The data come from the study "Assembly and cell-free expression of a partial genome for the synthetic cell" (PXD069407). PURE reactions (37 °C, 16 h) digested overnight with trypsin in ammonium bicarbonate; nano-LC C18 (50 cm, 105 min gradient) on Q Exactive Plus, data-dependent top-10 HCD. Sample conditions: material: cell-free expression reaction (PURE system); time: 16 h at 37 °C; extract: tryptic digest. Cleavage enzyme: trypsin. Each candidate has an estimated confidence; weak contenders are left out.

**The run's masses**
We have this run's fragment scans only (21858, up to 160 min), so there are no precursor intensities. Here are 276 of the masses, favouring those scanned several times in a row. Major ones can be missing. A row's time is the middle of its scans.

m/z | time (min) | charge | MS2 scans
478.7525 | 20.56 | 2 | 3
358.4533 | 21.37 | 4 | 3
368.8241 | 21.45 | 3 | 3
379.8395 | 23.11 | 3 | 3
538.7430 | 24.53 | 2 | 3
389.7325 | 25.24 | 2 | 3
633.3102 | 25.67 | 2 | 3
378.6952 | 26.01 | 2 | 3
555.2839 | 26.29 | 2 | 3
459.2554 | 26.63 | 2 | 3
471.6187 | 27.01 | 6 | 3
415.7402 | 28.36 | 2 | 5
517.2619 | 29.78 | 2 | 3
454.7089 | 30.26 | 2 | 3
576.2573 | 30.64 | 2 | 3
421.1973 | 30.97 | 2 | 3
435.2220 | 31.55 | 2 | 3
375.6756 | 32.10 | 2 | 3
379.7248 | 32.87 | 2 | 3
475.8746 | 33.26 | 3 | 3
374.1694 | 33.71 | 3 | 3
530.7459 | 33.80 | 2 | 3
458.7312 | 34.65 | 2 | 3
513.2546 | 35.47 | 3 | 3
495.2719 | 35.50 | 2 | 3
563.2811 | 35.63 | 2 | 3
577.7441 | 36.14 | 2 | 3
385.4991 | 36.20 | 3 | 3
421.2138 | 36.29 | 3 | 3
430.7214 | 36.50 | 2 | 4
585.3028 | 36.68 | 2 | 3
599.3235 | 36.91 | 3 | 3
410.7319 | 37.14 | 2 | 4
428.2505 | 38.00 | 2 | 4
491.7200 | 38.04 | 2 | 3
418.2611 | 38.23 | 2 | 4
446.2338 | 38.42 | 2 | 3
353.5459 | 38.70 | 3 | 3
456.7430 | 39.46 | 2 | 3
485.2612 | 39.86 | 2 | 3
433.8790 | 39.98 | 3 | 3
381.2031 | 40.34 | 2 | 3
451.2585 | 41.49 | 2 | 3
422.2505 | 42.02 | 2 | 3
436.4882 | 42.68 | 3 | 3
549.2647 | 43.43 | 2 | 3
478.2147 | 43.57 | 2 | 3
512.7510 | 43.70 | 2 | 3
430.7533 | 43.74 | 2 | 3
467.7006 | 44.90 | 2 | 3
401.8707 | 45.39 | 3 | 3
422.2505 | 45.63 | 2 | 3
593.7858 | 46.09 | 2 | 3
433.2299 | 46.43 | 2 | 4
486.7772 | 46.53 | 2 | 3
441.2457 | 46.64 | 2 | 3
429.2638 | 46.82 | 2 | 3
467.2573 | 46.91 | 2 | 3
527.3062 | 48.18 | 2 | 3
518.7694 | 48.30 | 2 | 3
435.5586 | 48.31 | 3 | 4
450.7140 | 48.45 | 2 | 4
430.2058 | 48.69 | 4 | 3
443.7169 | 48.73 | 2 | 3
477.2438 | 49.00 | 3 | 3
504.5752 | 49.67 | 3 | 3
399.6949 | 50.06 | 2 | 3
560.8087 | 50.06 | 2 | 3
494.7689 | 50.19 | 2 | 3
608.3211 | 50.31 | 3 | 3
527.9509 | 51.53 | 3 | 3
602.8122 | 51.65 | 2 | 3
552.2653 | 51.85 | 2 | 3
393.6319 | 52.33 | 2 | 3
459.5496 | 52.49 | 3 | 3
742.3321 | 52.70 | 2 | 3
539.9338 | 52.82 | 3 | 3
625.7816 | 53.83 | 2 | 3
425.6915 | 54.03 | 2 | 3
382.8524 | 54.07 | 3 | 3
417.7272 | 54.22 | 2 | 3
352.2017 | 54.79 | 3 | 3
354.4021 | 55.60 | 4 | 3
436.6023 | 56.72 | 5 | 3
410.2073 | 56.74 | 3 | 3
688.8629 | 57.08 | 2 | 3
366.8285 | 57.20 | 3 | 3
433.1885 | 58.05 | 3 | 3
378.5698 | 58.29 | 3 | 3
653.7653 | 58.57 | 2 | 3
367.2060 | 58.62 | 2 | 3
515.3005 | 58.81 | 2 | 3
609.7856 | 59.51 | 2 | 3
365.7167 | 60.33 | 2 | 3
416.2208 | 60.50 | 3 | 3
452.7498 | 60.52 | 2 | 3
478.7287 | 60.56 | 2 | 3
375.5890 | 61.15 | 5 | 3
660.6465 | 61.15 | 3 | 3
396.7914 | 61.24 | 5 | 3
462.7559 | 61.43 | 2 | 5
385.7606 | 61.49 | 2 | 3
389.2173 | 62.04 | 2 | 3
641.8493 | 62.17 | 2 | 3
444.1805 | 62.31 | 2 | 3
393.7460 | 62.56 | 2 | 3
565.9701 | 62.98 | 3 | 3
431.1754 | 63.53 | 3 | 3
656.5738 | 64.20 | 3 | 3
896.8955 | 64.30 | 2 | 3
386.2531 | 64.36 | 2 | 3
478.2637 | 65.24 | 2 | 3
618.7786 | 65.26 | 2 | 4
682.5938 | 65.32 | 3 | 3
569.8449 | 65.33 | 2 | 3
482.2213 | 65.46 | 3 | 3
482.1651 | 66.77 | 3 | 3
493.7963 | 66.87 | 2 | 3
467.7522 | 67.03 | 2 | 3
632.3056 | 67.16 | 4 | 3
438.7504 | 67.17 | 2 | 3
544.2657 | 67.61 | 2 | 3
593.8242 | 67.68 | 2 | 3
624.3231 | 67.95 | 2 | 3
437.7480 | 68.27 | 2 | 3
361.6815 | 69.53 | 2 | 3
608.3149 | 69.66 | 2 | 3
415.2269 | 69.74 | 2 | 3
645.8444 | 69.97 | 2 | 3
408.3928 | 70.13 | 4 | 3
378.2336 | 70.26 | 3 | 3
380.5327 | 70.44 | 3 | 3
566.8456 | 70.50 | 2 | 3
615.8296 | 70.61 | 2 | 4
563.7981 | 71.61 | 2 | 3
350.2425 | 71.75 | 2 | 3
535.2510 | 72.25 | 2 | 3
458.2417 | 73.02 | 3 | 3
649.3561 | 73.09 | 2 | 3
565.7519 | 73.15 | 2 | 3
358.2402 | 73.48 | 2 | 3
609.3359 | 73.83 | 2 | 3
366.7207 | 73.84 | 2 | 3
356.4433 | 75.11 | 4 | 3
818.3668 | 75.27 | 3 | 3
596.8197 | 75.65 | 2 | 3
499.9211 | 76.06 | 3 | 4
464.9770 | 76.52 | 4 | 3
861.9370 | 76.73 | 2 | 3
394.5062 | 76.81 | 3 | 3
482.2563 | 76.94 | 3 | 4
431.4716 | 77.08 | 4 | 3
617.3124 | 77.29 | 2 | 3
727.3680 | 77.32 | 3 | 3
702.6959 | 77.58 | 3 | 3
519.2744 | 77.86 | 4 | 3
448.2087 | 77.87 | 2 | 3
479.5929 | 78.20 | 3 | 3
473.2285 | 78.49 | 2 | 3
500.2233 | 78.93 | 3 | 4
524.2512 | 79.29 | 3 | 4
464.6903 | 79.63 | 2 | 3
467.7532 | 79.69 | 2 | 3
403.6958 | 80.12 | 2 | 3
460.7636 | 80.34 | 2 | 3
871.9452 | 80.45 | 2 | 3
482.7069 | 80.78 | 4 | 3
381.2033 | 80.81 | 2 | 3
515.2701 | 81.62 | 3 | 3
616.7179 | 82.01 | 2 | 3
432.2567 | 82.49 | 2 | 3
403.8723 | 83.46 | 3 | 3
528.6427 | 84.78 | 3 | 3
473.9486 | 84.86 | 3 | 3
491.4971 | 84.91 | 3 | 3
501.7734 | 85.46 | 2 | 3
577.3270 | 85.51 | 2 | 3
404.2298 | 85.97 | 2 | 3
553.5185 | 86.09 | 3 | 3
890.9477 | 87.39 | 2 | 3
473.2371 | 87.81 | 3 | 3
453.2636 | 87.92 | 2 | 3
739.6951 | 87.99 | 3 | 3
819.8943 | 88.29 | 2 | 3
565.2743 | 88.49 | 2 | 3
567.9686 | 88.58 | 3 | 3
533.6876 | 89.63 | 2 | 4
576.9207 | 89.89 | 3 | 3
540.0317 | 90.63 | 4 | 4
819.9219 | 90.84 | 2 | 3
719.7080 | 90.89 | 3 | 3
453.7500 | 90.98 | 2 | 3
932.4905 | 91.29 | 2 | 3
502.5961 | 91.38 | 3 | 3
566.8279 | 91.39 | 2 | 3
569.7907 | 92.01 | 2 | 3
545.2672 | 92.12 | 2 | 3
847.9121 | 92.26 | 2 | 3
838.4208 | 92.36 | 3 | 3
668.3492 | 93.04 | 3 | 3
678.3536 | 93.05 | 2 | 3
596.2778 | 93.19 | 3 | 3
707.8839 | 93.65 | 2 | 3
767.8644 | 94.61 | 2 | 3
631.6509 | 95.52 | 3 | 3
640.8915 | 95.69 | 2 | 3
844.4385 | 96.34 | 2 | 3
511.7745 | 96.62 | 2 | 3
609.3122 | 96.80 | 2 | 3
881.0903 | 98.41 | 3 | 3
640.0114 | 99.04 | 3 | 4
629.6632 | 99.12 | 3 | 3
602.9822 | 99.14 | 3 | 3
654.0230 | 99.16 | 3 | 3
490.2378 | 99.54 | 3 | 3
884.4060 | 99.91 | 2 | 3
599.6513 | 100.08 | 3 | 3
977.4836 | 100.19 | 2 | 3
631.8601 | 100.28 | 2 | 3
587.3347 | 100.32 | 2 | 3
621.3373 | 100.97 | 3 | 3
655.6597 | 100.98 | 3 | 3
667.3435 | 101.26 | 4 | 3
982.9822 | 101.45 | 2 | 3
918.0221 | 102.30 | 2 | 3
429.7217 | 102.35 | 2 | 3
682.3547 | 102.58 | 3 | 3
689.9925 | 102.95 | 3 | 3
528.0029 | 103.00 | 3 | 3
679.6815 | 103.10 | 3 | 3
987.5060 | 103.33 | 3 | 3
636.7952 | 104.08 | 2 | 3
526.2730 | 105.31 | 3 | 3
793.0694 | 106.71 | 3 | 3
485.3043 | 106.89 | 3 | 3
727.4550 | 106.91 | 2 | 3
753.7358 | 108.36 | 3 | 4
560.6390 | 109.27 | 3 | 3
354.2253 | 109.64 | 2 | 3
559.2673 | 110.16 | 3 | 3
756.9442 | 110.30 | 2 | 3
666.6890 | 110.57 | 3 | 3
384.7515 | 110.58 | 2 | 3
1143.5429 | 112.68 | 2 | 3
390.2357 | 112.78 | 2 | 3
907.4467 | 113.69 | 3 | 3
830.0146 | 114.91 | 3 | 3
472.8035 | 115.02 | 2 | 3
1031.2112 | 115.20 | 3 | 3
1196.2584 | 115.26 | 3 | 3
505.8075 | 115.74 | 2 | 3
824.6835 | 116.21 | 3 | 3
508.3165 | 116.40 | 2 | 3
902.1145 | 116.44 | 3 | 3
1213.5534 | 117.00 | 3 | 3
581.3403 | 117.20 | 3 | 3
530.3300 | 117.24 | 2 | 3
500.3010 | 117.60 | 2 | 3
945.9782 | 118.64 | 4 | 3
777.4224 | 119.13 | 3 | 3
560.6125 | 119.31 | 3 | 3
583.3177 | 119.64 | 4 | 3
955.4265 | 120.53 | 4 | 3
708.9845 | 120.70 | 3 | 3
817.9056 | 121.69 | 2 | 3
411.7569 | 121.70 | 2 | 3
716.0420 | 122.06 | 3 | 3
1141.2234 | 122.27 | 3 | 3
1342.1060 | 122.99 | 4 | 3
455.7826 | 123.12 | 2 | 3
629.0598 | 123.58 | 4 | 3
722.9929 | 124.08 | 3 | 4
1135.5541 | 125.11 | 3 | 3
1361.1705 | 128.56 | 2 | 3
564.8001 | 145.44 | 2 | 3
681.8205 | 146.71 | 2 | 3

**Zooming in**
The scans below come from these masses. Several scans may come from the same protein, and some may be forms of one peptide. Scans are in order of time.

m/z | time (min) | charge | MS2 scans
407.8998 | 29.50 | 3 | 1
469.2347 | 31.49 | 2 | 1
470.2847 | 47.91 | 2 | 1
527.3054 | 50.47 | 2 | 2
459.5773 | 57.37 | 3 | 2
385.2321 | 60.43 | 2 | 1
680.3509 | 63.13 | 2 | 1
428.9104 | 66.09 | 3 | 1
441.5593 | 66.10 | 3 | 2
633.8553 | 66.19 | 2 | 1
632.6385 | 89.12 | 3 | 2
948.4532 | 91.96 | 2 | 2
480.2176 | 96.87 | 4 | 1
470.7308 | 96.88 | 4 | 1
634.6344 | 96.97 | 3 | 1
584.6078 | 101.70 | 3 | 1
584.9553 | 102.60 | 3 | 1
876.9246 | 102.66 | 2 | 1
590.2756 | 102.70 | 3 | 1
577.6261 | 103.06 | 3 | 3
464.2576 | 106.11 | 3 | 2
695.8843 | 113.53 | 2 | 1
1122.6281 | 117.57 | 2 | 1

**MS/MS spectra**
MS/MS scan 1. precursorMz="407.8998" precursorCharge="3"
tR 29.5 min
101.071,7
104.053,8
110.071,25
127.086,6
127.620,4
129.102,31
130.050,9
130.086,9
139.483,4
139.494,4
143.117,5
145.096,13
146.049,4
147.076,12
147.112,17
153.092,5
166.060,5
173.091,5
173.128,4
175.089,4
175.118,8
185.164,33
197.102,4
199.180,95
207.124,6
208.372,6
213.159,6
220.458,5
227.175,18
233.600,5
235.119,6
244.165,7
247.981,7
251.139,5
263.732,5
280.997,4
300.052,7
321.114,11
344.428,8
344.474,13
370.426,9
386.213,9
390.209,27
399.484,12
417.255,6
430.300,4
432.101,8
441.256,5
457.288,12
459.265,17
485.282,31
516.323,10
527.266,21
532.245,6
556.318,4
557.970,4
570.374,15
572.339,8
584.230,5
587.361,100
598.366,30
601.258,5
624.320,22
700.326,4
Peptide: RGATVLPHGTGR - 99%
Explained peaks: y1 +R = 175.118 | y4 +GTG = 390.209 | y5 +H = 527.266 | y6 +P = 624.320 | b4 = 386.213 | b5 +V = 485.282 | b6 +L = 598.366 | b2-NH3 = 197.102 | a5 = 457.288 | a6 = 570.374 | immonium H = 110.071

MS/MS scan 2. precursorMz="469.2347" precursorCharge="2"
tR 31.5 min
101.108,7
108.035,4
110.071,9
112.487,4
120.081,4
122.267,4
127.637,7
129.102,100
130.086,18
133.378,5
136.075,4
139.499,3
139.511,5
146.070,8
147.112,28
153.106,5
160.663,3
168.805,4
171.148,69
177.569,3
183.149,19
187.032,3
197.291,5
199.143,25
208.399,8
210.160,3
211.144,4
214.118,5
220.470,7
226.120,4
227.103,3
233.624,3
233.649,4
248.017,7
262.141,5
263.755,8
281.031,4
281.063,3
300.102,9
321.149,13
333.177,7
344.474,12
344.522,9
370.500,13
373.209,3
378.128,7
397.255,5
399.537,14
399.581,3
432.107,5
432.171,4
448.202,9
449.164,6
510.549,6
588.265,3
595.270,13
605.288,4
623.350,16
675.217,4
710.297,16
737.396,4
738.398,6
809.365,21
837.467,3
Peptide: KVDFDADK - 99%
Explained peaks: y1 +K = 147.112 | y2 +D = 262.141 | y3 +A = 333.177 | y4 +D = 448.202 | y5 +F = 595.270 | y6 +D = 710.297 | y7 +V = 809.365 | b5 = 605.288 | y1-H2O = 129.102 | y1-NH3 = 130.086 | b2-H2O = 210.160 | b2-NH3 = 211.144 | b5-NH3 = 588.265 | a1 = 101.108 | DFD internal = 378.128 | DFDA internal = 449.164 | immonium F = 120.081

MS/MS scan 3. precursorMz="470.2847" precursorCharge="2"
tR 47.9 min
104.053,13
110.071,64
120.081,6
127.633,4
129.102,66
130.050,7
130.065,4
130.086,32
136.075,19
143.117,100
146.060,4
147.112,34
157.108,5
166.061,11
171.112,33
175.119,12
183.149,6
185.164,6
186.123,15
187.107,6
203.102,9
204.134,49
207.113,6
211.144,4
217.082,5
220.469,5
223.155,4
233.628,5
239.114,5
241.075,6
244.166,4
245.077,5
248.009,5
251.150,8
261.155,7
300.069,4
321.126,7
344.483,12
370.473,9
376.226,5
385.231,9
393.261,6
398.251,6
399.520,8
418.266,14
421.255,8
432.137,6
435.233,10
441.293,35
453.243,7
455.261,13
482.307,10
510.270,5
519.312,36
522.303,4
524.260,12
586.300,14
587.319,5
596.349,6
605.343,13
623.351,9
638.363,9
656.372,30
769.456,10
Peptide: GIIHTTIGK - 99%
Explained peaks: y1 +K = 147.112 | y2 +G = 204.134 | y4 +TI = 418.266 | y5 +T = 519.312 | y6 +H = 656.372 | y7 +I = 769.456 | y7²⁺ = 385.231 | b2 +GI = 171.112 | b4 +IH = 421.255 | b5 +T = 522.303 | b6 +T = 623.351 | y1-H2O = 129.102 | y1-NH3 = 130.086 | y2-H2O = 186.123 | y2-NH3 = 187.107 | y6-H2O = 638.363 | y7-H2O²⁺ = 376.226 | b6-H2O = 605.343 | a2 = 143.117 | a4 = 393.261 | TT internal = 203.102 | IH-CO internal = 223.155 | HT internal = 239.114 | IH internal = 251.150 | IHTT internal = 453.243 | immonium H = 110.071

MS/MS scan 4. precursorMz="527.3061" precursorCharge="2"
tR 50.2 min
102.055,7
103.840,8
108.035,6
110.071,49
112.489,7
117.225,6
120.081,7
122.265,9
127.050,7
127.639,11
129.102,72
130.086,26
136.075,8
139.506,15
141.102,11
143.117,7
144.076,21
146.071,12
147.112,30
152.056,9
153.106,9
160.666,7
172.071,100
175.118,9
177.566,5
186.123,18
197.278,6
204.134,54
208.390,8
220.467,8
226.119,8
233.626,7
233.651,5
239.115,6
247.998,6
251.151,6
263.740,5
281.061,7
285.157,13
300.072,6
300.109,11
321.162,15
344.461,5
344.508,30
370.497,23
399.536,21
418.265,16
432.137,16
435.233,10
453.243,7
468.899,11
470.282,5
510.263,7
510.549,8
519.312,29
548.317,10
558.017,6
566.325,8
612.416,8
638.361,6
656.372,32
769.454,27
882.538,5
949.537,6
Against scan 3, the neutral mass is about 114.04 Da heavier. The peaks in common include that scan's y1, y2, y4, y5, y6 and y7. Moved by the same mass: that scan's b2 to 285.157 (b3 here).
Peptide: NGIIHTTIGK - 99%
Explained peaks: y1 +K = 147.112 | y2 +G = 204.134 | y4 +TI = 418.265 | y5 +T = 519.312 | y6 +H = 656.372 | y7 +I = 769.454 | y8 +I = 882.538 | y9²⁺ +G = 470.282 | b2 +NG = 172.071 | b3 +I = 285.157 | y1-H2O = 129.102 | y1-NH3 = 130.086 | y2-H2O = 186.123 | y5-H2O²⁺ = 251.151 | y6-H2O = 638.361 | a2 = 144.076 | HT internal = 239.115 | IHTT internal = 453.243 | immonium H = 110.071

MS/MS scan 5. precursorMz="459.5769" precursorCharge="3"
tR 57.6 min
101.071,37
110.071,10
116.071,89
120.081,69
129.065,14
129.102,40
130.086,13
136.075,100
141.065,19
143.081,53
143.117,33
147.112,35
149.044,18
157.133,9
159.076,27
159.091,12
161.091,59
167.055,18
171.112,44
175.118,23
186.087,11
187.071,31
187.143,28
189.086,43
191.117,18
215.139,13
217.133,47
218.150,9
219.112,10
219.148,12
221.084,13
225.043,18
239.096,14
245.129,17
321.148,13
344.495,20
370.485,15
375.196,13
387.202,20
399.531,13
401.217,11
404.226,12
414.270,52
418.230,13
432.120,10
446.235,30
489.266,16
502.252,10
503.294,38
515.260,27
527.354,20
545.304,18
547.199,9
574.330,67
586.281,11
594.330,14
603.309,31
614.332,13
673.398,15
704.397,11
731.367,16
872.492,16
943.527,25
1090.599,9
Peptide: VAVFTQGANAEAAK - 99%
Explained peaks: y1 +K = 147.112 | y2 +A = 218.150 | y4 +EA = 418.230 | y5 +A = 489.266 | y6 +N = 603.309 | y8 +GA = 731.367 | b2 +VA = 171.112 | y1-H2O = 129.102 | y1-NH3 = 130.086 | y6-NH3 = 586.281 | a2 = 143.117 | immonium Q = 101.071 | immonium F = 120.081

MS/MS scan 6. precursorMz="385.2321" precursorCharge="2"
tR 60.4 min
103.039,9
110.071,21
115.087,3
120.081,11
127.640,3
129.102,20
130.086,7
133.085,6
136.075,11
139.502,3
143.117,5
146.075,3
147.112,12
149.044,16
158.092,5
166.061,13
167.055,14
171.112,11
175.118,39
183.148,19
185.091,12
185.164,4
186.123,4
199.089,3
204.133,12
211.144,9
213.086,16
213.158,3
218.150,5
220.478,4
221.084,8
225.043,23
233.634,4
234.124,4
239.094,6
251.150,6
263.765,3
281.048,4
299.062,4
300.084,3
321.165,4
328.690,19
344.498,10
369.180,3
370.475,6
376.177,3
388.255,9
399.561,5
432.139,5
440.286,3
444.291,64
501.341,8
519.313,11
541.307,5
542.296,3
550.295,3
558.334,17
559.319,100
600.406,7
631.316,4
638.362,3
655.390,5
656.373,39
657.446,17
Compared with scan 3, the neutral mass is about 170.11 Da lighter. The peaks in common include that scan's y1, y2, y5 and y6. Moved by the same mass: that scan's b4 to 251.150 (b2 here).
Peptide: IHTTIGK - 85%; else other - 15%
Explained peaks: y1 +K = 147.112 | y2 +G = 204.133 | y5 +TTI = 519.313 | y6 +H = 656.373 | y6²⁺ = 328.690 | b2 +IH = 251.150 | y1-H2O = 129.102 | y1-NH3 = 130.086 | y2-H2O = 186.123 | y6-H2O = 638.362 | immonium H = 110.071

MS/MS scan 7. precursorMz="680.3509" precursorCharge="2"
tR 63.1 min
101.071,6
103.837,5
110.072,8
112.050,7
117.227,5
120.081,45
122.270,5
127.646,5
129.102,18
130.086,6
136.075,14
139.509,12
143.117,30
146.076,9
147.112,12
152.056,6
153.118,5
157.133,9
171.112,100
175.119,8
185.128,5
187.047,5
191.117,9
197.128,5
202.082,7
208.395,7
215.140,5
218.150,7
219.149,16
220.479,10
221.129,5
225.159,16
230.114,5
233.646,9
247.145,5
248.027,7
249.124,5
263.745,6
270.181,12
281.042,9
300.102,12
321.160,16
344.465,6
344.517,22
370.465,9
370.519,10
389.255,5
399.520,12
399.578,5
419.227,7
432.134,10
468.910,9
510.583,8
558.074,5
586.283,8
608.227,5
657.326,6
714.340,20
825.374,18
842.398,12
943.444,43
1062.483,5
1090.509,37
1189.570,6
Compared with scan 5, this peptide measures about 17.02 Da lighter. Shared peaks include that scan's b2, y1 and y2. Shifted by that mass: that scan's y6 to 586.283, y8 to 714.340.
Peptide: VAVFTQGAN[Ammonia-loss]AEAAK - 70%; else other - 30%
Explained peaks: y1 +K = 147.112 | y2 +A = 218.150 | y6 = 586.283 | y7 +A = 657.326 | y8 +G = 714.340 | y9 +Q = 842.398 | y10 +T = 943.444 | y11 +F = 1090.509 | y12 +V = 1189.570 | b2 +VA = 171.112 | b3 +V = 270.181 | y1-H2O = 129.102 | y1-NH3 = 130.086 | y9-NH3 = 825.374 | a2 = 143.117 | VF-CO internal = 219.149 | FT-CO internal = 221.129 | TQ internal = 230.114 | VF internal = 247.145 | FT internal = 249.124 | AVFT internal = 419.227 | immonium Q = 101.071 | immonium F = 120.081

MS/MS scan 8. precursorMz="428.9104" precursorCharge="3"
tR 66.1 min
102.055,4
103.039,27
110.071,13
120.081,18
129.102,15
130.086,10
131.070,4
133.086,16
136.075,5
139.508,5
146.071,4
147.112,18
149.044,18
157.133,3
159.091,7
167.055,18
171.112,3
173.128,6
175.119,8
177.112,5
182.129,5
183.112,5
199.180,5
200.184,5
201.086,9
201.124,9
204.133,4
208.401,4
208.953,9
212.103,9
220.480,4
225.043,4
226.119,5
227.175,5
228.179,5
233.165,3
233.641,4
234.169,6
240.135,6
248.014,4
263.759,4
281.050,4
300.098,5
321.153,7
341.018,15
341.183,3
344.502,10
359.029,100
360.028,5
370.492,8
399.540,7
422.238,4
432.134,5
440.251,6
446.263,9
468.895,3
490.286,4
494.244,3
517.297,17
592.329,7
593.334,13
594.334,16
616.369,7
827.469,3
Peptide: VGTVTPNVAEAVK - 98%
Explained peaks: y1 +K = 147.112 | y4 +EAV = 446.263 | y5 +A = 517.297 | y6 +V = 616.369 | y8 +PN = 827.469 | y12²⁺ = 593.334 | y1-NH3 = 130.086 | b3-H2O = 240.135 | b5-H2O = 440.251 | a2 = 129.102 | immonium E = 102.055

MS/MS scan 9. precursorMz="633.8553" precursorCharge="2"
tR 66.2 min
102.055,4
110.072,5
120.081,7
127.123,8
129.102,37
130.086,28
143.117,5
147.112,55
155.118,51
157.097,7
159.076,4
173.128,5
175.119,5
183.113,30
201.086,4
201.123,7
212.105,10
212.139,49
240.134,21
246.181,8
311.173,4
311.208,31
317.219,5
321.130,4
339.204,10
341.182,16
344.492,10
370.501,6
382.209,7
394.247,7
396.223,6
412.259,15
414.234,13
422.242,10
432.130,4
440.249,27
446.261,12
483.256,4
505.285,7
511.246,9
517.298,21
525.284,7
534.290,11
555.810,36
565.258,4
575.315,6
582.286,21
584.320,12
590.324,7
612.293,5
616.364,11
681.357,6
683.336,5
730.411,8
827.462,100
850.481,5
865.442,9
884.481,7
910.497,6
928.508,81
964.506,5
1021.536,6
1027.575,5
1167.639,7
Against scan 8, this peptide measures about 18.01 Da lighter. Recurring here: that scan's y1, y4, y5, y6 and y8. Moved by the same mass, divided by the ion's charge: that scan's y12²⁺ to 584.320.
Peptide: VGT[Dehydrated]VTPNVAEAVK - 90%
Explained peaks: y1 +K = 147.112 | y2 +V = 246.181 | y3 +A = 317.219 | y4 +E = 446.261 | y5 +A = 517.298 | y6 +V = 616.364 | y7 +N = 730.411 | y8 +P = 827.462 | y8²⁺ = 414.234 | y9 +T = 928.508 | y10 +V = 1027.575 | y11²⁺ +T[Dehydrated] = 555.810 | y12 +G = 1167.639 | y12²⁺ = 584.320 | b2 +VG = 157.097 | b3 +T[Dehydrated] = 240.134 | b4 +V = 339.204 | b5 +T = 440.249 | b11 = 1021.536 | y1-NH3 = 130.086 | y9-H2O = 910.497 | y10-H2O²⁺ = 505.285 | y12-H2O²⁺ = 575.315 | b5-H2O = 422.242 | a2 = 129.102 | a3 = 212.139 | a4 = 311.208 | T[Dehydrated]V-CO internal = 155.118 | VT-CO internal = 173.128 | T[Dehydrated]V internal = 183.113 | AE internal = 201.086 | VT internal = 201.123 | PN internal = 212.105 | PNV internal = 311.173 | GT[Dehydrated]VT internal = 341.182 | PNVA internal = 382.209 | PNVAEA internal = 582.286 | immonium E = 102.055

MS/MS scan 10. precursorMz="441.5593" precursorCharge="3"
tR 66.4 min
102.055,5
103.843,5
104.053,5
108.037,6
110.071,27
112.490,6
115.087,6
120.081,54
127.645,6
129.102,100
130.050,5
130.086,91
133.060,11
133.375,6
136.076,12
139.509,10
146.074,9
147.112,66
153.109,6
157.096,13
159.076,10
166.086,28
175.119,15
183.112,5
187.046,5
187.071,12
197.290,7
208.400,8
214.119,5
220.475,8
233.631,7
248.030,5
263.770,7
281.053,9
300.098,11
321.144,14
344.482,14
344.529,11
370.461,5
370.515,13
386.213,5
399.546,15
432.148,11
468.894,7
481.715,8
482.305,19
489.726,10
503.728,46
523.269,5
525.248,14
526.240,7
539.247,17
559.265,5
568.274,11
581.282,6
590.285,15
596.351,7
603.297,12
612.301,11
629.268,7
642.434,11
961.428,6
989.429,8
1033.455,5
Peptide: no confident match

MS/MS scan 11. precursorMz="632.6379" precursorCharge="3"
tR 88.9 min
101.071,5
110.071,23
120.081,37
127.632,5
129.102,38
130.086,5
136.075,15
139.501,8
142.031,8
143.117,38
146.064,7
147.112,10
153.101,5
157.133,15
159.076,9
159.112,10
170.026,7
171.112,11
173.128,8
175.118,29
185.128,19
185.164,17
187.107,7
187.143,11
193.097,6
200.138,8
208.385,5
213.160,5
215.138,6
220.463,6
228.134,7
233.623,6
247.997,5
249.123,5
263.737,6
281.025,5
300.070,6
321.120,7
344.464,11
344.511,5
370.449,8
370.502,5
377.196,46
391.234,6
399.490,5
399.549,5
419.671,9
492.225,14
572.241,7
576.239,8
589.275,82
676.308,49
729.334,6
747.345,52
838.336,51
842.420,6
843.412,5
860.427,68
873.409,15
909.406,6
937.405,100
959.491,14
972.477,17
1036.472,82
Peptide: KGEM[Oxidation]NFDVVIASPDAMR - 99%
Explained peaks: y1 +R = 175.118 | y3 +AM = 377.196 | y4 +D = 492.225 | y5 +P = 589.275 | y6 +S = 676.308 | y7 +A = 747.345 | y8 +I = 860.427 | y9 +V = 959.491 | b5 = 576.239 | b7 +FD = 838.336 | b7²⁺ = 419.671 | b8 +V = 937.405 | b9 +V = 1036.472 | y5-NH3 = 572.241 | y7-H2O = 729.334 | y8-H2O = 842.420 | y8-NH3 = 843.412 | b8-CH4SO = 873.409 | b9-CH4SO = 972.477 | a8 = 909.406 | IA-CO internal = 157.133 | AS internal = 159.076 | IA internal = 185.128 | VI-CO internal = 185.164 | VI internal = 213.160 | immonium F = 120.081

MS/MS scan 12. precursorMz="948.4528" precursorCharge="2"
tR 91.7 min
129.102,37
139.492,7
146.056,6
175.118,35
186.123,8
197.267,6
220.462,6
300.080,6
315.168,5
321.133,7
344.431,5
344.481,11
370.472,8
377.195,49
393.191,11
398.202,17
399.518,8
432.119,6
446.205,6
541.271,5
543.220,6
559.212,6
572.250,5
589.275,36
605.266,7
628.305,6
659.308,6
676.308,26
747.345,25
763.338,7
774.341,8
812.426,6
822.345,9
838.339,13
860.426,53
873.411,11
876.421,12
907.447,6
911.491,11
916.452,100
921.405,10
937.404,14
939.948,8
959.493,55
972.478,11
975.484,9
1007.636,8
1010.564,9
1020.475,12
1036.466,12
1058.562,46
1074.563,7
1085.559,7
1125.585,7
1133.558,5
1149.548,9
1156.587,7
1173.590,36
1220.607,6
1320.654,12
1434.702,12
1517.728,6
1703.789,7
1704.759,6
Same neutral mass as scan 11, at another charge, but 3 min later. The peaks in common include that scan's b9, y1, y3, y5, y6, y7, y8 and y9.
Peptide: KGEM[Oxidation]NFDVVIASPDAMR - 99%
Explained peaks: y1 +R = 175.118 | y3 +AM = 377.195 | y5 +PD = 589.275 | y6 +S = 676.308 | y7 +A = 747.345 | y8 +I = 860.426 | y9 +V = 959.493 | y10 +V = 1058.562 | y11 +D = 1173.590 | y12 +F = 1320.654 | y13 +N = 1434.702 | b2 +KG = 186.123 | b3 +E = 315.168 | b7 = 838.339 | b8 +V = 937.404 | b9 +V = 1036.466 | b10 +I = 1149.548 | b11 +A = 1220.607 | y5-NH3 = 572.250 | y14-CH4SO = 1517.728 | b4-CH4SO = 398.202 | b5-NH3 = 559.212 | b6-CH4SO = 659.308 | b7-CH4SO = 774.341 | b8-CH4SO = 873.411 | b9-CH4SO = 972.478 | b10-CH4SO = 1085.559 | b16-H2O = 1703.789 | b16-NH3 = 1704.759 | prec-CH4SO²⁺ = 916.452 | prec-NH3²⁺ = 939.948

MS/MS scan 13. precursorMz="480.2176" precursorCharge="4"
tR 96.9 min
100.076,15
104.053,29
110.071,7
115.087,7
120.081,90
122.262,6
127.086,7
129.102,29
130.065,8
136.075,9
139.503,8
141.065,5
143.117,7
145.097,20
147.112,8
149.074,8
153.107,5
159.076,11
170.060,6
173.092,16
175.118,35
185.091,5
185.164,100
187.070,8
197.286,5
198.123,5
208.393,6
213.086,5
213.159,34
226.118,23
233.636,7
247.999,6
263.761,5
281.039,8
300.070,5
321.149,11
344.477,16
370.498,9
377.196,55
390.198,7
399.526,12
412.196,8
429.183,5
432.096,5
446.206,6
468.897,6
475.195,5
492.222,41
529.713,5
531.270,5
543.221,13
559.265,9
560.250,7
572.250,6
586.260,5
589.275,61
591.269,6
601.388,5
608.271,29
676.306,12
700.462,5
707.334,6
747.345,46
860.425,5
Relative to scan 11, this peptide measures about 21.95 Da heavier. Shared peaks include scan 11's y1, y3, y4, y5, y6, y7 and y8.
Peptide: KGEMNFDVVIASPDAMR plus a calcium ion in place of two protons (+37.947 Da), site not determined - 90%
Explained peaks: y1 +R = 175.118 | y3 +AM = 377.196 | y4 +D = 492.222 | y5 +P = 589.275 | y6 +S = 676.306 | y7 +A = 747.345 | y8 +I = 860.425 | b4 = 446.206 | b5 +N = 560.250 | b9²⁺ = 529.713 | b10²⁺ +I = 586.260 | y4-NH3 = 475.195 | y5-NH3 = 572.250 | b4-NH3 = 429.183 | b5-NH3 = 543.221 | AS-H2O internal = 141.065 | AS internal = 159.076 | SP internal = 185.091 | VI-CO internal = 185.164 | GE internal = 187.070 | PD internal = 213.086 | VI internal = 213.159 | immonium M = 104.053 | immonium F = 120.081

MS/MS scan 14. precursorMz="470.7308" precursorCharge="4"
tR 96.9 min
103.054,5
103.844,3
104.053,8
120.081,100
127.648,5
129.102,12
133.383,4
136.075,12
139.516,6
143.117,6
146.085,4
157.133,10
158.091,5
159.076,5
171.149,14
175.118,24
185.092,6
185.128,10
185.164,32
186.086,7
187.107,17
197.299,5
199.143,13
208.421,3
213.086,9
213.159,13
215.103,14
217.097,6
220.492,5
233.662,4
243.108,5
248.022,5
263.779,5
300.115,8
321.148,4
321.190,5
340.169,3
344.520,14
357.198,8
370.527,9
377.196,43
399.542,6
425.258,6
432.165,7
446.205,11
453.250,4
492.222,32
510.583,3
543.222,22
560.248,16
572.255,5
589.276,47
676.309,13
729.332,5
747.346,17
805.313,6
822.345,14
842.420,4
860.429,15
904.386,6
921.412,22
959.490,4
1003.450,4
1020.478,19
Compared with scan 12, the neutral mass is about 16.00 Da lighter. The peaks in common include scan 12's y1, y3, y5, y6, y7, y8 and y9. Moved by the same mass: that scan's b7 to 822.345, b8 to 921.412, b9 to 1020.478.
Peptide: KGEMNFDVVIASPDAMR - 99%
Explained peaks: y1 +R = 175.118 | y3 +AM = 377.196 | y4 +D = 492.222 | y5 +P = 589.276 | y6 +S = 676.309 | y7 +A = 747.346 | y8 +I = 860.429 | y9 +V = 959.490 | b4 = 446.205 | b5 +N = 560.248 | b7 +FD = 822.345 | b8 +V = 921.412 | b9 +V = 1020.478 | y1-NH3 = 158.091 | y5-NH3 = 572.255 | y7-H2O = 729.332 | y8-H2O = 842.420 | b5-NH3 = 543.222 | b7-NH3 = 805.313 | b8-NH3 = 904.386 | b9-NH3 = 1003.450 | IA-CO internal = 157.133 | AS internal = 159.076 | VV-CO internal = 171.149 | SP internal = 185.092 | IA internal = 185.128 | VI-CO internal = 185.164 | DV-CO internal = 187.107 | VV internal = 199.143 | PD internal = 213.086 | VI internal = 213.159 | DV internal = 215.103 | immonium M = 104.053 | immonium F = 120.081

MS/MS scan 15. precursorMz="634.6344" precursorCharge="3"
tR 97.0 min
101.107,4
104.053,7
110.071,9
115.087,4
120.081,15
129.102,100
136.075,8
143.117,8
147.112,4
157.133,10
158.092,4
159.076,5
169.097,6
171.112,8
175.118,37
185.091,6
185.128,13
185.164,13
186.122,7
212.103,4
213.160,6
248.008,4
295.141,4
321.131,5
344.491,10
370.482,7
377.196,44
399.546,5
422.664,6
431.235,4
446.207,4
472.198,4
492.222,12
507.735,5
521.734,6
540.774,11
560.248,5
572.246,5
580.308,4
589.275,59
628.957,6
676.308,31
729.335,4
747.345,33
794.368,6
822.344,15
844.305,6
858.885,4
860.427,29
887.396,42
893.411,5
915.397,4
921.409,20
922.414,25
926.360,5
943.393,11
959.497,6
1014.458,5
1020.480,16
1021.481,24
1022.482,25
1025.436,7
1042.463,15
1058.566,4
Compared with scan 14, this peptide measures about 21.99 Da heavier. Recurring here: scan 14's y1, y3, y4, y5, y6, y7, y8 and y9. Moved by the same mass: scan 14's b8 to 943.393, b9 to 1042.463.
Peptide: KGEMNFDVVIASPDAMR plus a sodium ion in place of a proton (+21.982 Da), site not determined - 90%
Explained peaks: y1 +R = 175.118 | y3 +AM = 377.196 | y4 +D = 492.222 | y5 +P = 589.275 | y5²⁺ = 295.141 | y6 +S = 676.308 | y7 +A = 747.345 | y8 +I = 860.427 | y9 +V = 959.497 | y10 +V = 1058.566 | y14²⁺ = 794.368 | y15²⁺ +E = 858.885 | y16²⁺ +G = 887.396 | b2 +KG = 186.122 | b4 +EM = 446.207 | b5 +N = 560.248 | b7²⁺ +FD[Cation:Na] = 422.664 | b8 +V = 943.393 | b8²⁺ = 472.198 | b9 +V = 1042.463 | b9²⁺ = 521.734 | y1-NH3 = 158.092 | y5-NH3 = 572.246 | y7-H2O = 729.335 | b2-NH3 = 169.097 | b8-NH3 = 926.360 | b9-NH3 = 1025.436 | a1 = 101.107 | a8 = 915.397 | prec-NH3³⁺ = 628.957 | IA-CO internal = 157.133 | AS internal = 159.076 | SP internal = 185.091 | IA internal = 185.128 | VI-CO internal = 185.164 | VI internal = 213.160 | immonium M = 104.053 | immonium F = 120.081

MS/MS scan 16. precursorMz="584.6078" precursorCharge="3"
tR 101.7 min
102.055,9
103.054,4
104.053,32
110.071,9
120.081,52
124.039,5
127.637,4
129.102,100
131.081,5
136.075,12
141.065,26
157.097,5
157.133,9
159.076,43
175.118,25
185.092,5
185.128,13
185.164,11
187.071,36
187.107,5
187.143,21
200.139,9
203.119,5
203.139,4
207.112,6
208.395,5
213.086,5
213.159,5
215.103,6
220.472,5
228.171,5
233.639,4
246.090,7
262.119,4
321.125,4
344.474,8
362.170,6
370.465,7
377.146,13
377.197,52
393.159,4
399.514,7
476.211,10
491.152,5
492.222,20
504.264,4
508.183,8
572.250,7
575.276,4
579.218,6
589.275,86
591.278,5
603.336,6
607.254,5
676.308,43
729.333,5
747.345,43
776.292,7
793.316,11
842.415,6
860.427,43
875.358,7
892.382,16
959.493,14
Against scan 14, the neutral mass is about 128.09 Da lighter. Recurring here: scan 14's y1, y3, y4, y5, y6, y7, y8 and y9. Moved by the same mass: scan 14's b8 to 793.316 (b7 here), b9 to 892.382 (b8 here).
Peptide: GEMNFDVVIASPDAMR - 99%
Explained peaks: y1 +R = 175.118 | y3 +AM = 377.197 | y4 +D = 492.222 | y5 +P = 589.275 | y6 +S = 676.308 | y7 +A = 747.345 | y8 +I = 860.427 | y9 +V = 959.493 | b2 +GE = 187.071 | b5 +MNF = 579.218 | b7 +DV = 793.316 | b8 +V = 892.382 | y5-NH3 = 572.250 | y7-H2O = 729.333 | y8-H2O = 842.415 | b7-NH3 = 776.292 | b8-NH3 = 875.358 | a2 = 159.076 | SP-CO internal = 157.097 | IA-CO internal = 157.133 | SP internal = 185.092 | IA internal = 185.128 | VI-CO internal = 185.164 | DV-CO internal = 187.107 | PD internal = 213.086 | VI internal = 213.159 | DV internal = 215.103 | MN internal = 246.090 | NF internal = 262.119 | FDV internal = 362.170 | NFD internal = 377.146 | MNF internal = 393.159 | NFDV internal = 476.211 | MNFD internal = 508.183 | immonium E = 102.055 | immonium M = 104.053 | immonium F = 120.081

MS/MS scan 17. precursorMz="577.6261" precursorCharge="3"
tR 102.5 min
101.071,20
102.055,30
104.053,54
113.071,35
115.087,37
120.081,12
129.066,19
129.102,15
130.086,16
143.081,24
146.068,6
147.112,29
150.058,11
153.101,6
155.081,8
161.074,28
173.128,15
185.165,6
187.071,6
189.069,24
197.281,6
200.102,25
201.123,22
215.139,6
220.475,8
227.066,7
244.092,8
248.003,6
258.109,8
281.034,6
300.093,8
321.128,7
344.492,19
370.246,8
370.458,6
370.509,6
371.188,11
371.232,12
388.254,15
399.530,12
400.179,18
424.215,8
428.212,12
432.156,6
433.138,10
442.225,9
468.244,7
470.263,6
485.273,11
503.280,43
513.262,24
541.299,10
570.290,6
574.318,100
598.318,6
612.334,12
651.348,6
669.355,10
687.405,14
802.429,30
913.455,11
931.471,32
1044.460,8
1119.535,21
Peptide: AAGAELVGMEDLADQIK - 99%
Explained peaks: y1 +K = 147.112 | y3 +QI = 388.254 | y4 +D = 503.280 | y5 +A = 574.318 | y6 +L = 687.405 | y7 +D = 802.429 | y8 +E = 931.471 | y10 +GM = 1119.535 | b2 +AA = 143.081 | b3 +G = 200.102 | b5 +AE = 400.179 | b6 +L = 513.262 | b7 +V = 612.334 | b8 +G = 669.355 | b11 +MED = 1044.460 | y1-H2O = 129.102 | y1-NH3 = 130.086 | y3-H2O = 370.246 | y3-NH3 = 371.232 | y4-H2O = 485.273 | y8-H2O = 913.455 | b8-H2O = 651.348 | a2 = 115.087 | AG internal = 129.066 | GM-CO internal = 161.074 | AD internal = 187.071 | GM internal = 189.069 | DQ internal = 244.092 | GAE internal = 258.109 | GAEL internal = 371.188 | LADQ internal = 428.212 | GMED internal = 433.138 | immonium Q = 101.071 | immonium E = 102.055 | immonium M = 104.053

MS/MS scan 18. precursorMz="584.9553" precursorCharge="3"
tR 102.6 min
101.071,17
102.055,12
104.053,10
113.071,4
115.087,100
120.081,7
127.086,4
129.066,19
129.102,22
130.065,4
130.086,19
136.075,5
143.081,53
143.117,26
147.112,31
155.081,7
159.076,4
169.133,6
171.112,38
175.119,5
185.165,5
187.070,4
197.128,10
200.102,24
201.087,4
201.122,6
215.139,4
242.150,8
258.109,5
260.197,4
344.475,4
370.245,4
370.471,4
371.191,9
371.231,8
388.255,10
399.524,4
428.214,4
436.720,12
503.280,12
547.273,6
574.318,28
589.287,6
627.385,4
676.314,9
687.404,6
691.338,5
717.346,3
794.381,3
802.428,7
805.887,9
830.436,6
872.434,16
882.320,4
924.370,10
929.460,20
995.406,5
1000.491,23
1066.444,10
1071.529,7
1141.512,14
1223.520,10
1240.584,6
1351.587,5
Compared with scan 17, the neutral mass is about 21.99 Da heavier. The peaks in common include that scan's b2, b3, y1, y3, y4, y5, y6 and y7. Moved by the same mass: that scan's b11 to 1066.444, y10 to 1141.512.
Peptide: AAGAELVGMEDLADQIK plus a sodium ion in place of a proton (+21.982 Da), site not determined - 90%
Explained peaks: y1 +K = 147.112 | y2 +I = 260.197 | y3 +Q = 388.255 | y4 +D = 503.280 | y5 +A = 574.318 | y6 +L = 687.404 | y7 +D = 802.428 | y10 +GME[Cation:Na] = 1141.512 | y11 +V = 1240.584 | y15²⁺ = 805.887 | b2 +AA = 143.081 | b3 +G = 200.102 | b11 = 1066.444 | y1-H2O = 129.102 | y1-NH3 = 130.086 | y3-H2O = 370.245 | y3-NH3 = 371.231 | a2 = 115.087 | AG internal = 129.066 | AD-CO internal = 159.076 | AD internal = 187.070 | AE internal = 201.087 | QI internal = 242.150 | GAE internal = 258.109 | GAEL internal = 371.191 | LADQ internal = 428.214 | immonium Q = 101.071 | immonium E = 102.055 | immonium M = 104.053

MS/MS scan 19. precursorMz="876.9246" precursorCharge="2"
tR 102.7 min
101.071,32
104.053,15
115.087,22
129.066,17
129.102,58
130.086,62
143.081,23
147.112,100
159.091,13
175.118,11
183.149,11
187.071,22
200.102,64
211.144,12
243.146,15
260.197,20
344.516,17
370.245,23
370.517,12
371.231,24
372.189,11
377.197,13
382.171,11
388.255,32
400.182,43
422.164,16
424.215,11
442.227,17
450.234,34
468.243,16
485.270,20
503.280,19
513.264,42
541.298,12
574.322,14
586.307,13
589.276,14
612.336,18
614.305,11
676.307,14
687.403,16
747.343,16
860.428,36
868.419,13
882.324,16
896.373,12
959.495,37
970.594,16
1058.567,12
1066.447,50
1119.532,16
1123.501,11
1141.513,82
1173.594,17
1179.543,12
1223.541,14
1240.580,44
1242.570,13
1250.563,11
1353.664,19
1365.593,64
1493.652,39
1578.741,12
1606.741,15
Same neutral mass as scan 18, at another charge and at about the same time. The peaks in common include scan 18's y1, y2, y3, y4, y5, y6, y10 and y11.
Peptide: AAGAELVGMEDLADQIK plus a sodium ion in place of a proton (+21.982 Da), site not determined - 90%
Explained peaks: y1 +K = 147.112 | y2 +I = 260.197 | y3 +Q = 388.255 | y4 +D = 503.280 | y5 +A = 574.322 | y6 +L = 687.403 | y10 = 1141.513 | y11 +V = 1240.580 | y12 +L = 1353.664 | b2 +AA = 143.081 | b3 +G = 200.102 | b5 +AE = 400.182 | b6 +L = 513.264 | b7 +V = 612.336 | b11 = 1066.447 | b12 +L = 1179.543 | b13 +A = 1250.563 | b14 +D = 1365.593 | b15 +Q = 1493.652 | b16 +I = 1606.741 | y1-H2O = 129.102 | y1-NH3 = 130.086 | y3-H2O = 370.245 | y3-NH3 = 371.231 | y4-H2O = 485.270 | y10-H2O = 1123.501 | y11-NH3 = 1223.541 | b5-H2O = 382.171 | a2 = 115.087 | a5 = 372.189 | a16 = 1578.741 | prec-NH3²⁺ = 868.419 | AG internal = 129.066 | AD internal = 187.071 | immonium Q = 101.071 | immonium M = 104.053

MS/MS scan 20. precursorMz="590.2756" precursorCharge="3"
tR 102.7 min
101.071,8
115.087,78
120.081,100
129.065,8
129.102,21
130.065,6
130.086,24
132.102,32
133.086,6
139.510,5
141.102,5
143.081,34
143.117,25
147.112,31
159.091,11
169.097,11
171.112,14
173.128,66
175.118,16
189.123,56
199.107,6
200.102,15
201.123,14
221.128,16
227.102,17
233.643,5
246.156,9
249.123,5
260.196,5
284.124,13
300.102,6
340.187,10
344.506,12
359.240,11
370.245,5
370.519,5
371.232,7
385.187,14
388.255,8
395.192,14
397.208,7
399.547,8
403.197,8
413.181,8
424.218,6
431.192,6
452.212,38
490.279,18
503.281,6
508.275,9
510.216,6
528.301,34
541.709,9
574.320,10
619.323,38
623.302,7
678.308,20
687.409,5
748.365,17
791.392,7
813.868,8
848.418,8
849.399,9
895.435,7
Against scan 17, this peptide measures about 37.95 Da heavier. The peaks in common include scan 17's b2, b3, y1, y3, y4, y5 and y6.
Peptide: AAGAELVGMEDLADQIK + a calcium ion in place of two protons (+37.947 Da) (site open) - 90%
Explained peaks: y1 +K = 147.112 | y2 +I = 260.196 | y3 +Q = 388.255 | y4 +D = 503.281 | y5 +A = 574.320 | y6 +L = 687.409 | y15²⁺ = 813.868 | b2 +AA = 143.081 | b3 +G = 200.102 | y1-H2O = 129.102 | y1-NH3 = 130.086 | y3-H2O = 370.245 | y3-NH3 = 371.232 | a2 = 115.087 | immonium Q = 101.071

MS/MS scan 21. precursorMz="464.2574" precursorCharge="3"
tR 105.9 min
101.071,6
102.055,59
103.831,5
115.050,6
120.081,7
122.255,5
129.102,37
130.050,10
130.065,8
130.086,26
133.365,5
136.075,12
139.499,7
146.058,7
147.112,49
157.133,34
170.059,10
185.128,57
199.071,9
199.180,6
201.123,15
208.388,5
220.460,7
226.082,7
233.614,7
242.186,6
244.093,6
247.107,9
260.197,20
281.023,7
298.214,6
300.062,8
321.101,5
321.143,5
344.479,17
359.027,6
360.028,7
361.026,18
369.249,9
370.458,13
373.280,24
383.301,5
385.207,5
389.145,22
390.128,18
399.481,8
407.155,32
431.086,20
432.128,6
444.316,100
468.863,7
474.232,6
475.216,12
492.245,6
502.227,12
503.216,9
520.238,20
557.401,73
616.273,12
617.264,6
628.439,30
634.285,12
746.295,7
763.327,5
Peptide: QYDINEAIALLK - 98%
Explained peaks: y1 +K = 147.112 | y2 +L = 260.197 | y3 +L = 373.280 | y4 +A = 444.316 | y5 +I = 557.401 | y6 +A = 628.439 | b3 +QYD = 407.155 | b4 +I = 520.238 | b5 +N = 634.285 | b6 +E = 763.327 | y1-H2O = 129.102 | y1-NH3 = 130.086 | y2-H2O = 242.186 | b3-H2O = 389.145 | b3-NH3 = 390.128 | b4-H2O = 502.227 | b4-NH3 = 503.216 | b5-H2O = 616.273 | b5-NH3 = 617.264 | b6-NH3 = 746.295 | a1 = 101.071 | a4 = 492.245 | AI-CO internal = 157.133 | AI internal = 185.128 | NE-H2O internal = 226.082 | NE internal = 244.093 | IAL internal = 298.214 | AIAL internal = 369.249 | EAIA internal = 385.207 | immonium E = 102.055 | immonium Y = 136.075

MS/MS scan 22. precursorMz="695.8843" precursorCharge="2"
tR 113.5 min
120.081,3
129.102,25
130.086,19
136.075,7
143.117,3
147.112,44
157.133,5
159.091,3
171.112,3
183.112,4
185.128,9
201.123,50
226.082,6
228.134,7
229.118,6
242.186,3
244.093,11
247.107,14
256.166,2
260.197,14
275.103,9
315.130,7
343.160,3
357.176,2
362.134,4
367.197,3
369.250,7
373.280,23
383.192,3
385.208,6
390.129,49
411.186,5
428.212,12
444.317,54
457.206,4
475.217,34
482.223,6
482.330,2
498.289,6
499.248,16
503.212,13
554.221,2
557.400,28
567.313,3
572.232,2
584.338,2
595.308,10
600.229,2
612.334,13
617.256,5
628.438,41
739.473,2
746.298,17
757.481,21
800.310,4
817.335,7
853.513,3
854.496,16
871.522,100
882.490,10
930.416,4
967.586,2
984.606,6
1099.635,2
Same neutral mass as scan 21, in a different charge state, but 8 min later. Shared peaks include scan 21's y1, y2, y3, y4, y5 and y6.
Peptide: QYDINEAIALLK - 99%
Explained peaks: y1 +K = 147.112 | y2 +L = 260.197 | y3 +L = 373.280 | y4 +A = 444.317 | y5 +I = 557.400 | y6 +A = 628.438 | y7 +E = 757.481 | y8 +N = 871.522 | y9 +I = 984.606 | y10 +D = 1099.635 | y1-H2O = 129.102 | y1-NH3 = 130.086 | y2-H2O = 242.186 | y7-H2O = 739.473 | y8-H2O = 853.513 | y8-NH3 = 854.496 | y9-NH3 = 967.586 | b2-NH3 = 275.103 | b3-NH3 = 390.129 | b4-NH3 = 503.212 | b5-NH3 = 617.256 | b6-NH3 = 746.298 | b7-NH3 = 817.335 | b8-NH3 = 930.416 | AI-CO internal = 157.133 | AI internal = 185.128 | DI-CO internal = 201.123 | NE-H2O internal = 226.082 | IN internal = 228.134 | DI internal = 229.118 | NE internal = 244.093 | AIA internal = 256.166 | NEA internal = 315.130 | DIN internal = 343.160 | INE internal = 357.176 | AIAL internal = 369.250 | EAIA internal = 385.208 | INEA internal = 428.212 | immonium Y = 136.075

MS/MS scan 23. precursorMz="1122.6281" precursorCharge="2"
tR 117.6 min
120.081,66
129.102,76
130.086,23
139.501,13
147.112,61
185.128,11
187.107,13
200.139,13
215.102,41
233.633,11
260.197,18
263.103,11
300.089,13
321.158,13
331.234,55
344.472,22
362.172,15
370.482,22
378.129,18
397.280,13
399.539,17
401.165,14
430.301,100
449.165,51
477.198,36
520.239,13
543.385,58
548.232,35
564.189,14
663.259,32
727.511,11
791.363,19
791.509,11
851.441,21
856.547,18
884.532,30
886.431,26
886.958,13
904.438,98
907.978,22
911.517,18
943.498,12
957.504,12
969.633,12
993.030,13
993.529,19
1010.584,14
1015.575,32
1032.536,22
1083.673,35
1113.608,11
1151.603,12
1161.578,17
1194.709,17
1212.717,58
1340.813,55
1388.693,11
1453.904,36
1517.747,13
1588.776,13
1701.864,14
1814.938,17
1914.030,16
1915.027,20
Peptide: VDFDADKLKENLEALLVALK - 99%
Explained peaks: y1 +K = 147.112 | y2 +L = 260.197 | y3 +A = 331.234 | y4 +V = 430.301 | y5 +L = 543.385 | y7 +AL = 727.511 | y8 +E = 856.547 | y9 +L = 969.633 | y10 +N = 1083.673 | y11 +E = 1212.717 | y12 +K = 1340.813 | y13 +L = 1453.904 | y14²⁺ +K = 791.509 | y16²⁺ +AD = 884.532 | y18²⁺ +FD = 1015.575 | b2 +VD = 215.102 | b3 +F = 362.172 | b4 +D = 477.198 | b5 +A = 548.232 | b6 +D = 663.259 | b7 +K = 791.363 | b8 +L = 904.438 | b9 +K = 1032.536 | b10 +E = 1161.578 | b12 +NL = 1388.693 | b13 +E = 1517.747 | b14 +A = 1588.776 | b15 +L = 1701.864 | b15²⁺ = 851.441 | b16 +L = 1814.938 | b16²⁺ = 907.978 | b17 +V = 1914.030 | b17²⁺ = 957.504 | b18²⁺ +A = 993.030 | y1-H2O = 129.102 | y1-NH3 = 130.086 | y11-H2O = 1194.709 | b8-H2O = 886.431 | a2 = 187.107 | a5 = 520.239 | prec-H2O²⁺ = 1113.608 | AL internal = 185.128 | DF internal = 263.103 | DFD internal = 378.129 | ALLV internal = 397.280 | DFDA internal = 449.165 | immonium F = 120.081 | b18²⁺ iso1 = 993.529 | b17 iso1 = 1915.027

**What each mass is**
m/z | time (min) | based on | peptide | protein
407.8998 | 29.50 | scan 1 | RGATVLPHGTGR | rplA
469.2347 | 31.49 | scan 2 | KVDFDADK | rplA
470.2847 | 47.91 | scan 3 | GIIHTTIGK | rplA
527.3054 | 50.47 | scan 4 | NGIIHTTIGK | rplA
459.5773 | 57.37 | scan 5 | VAVFTQGANAEAAK | rplA
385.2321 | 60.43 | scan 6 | IHTTIGK | rplA
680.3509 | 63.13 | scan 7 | VAVFTQGAN[Ammonia-loss]AEAAK (uncertain) | rplA, if the peptide is right
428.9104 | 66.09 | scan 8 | VGTVTPNVAEAVK | rplA
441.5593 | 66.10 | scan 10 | unlabelled | -
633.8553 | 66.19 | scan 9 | VGT[Dehydrated]VTPNVAEAVK | rplA
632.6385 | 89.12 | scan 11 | KGEM[Oxidation]NFDVVIASPDAMR | rplA
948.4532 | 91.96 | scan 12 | KGEM[Oxidation]NFDVVIASPDAMR | rplA
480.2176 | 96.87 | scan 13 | KGEMNFDVVIASPDAMR plus a calcium ion in place of two protons (+37.947 Da), site not determined | rplA
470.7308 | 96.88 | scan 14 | KGEMNFDVVIASPDAMR | rplA
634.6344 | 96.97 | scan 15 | KGEMNFDVVIASPDAMR + a sodium ion in place of a proton (+21.982 Da) (site open) | rplA
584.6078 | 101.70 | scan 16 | GEMNFDVVIASPDAMR | rplA
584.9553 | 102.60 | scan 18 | AAGAELVGMEDLADQIK with a sodium ion in place of a proton (+21.982 Da) (unlocalised) | rplA
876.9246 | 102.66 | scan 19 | AAGAELVGMEDLADQIK with a sodium ion in place of a proton (+21.982 Da) (unlocalised) | rplA
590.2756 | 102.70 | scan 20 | AAGAELVGMEDLADQIK with a calcium ion in place of two protons (+37.947 Da) (unlocalised) | rplA
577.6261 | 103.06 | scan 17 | AAGAELVGMEDLADQIK | rplA
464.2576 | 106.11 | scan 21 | QYDINEAIALLK | rplA
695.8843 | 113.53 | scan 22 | QYDINEAIALLK | rplA
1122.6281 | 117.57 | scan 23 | VDFDADKLKENLEALLVALK | rplA

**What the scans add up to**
- Scans 1, 2, 3, 4, 5, 6, 8, 9, 11, 12, 13, 14, 15, 16, 17, 18, 19, 20, 21, 22 and 23: 12 peptides of Large ribosomal subunit protein uL1 (rplA, P0A7L2, Escherichia coli). These scans cover residues 20-31, 60-71, 75-122, 142-154 and 168-197 of its 234 residues. Scan 7 may belong here too.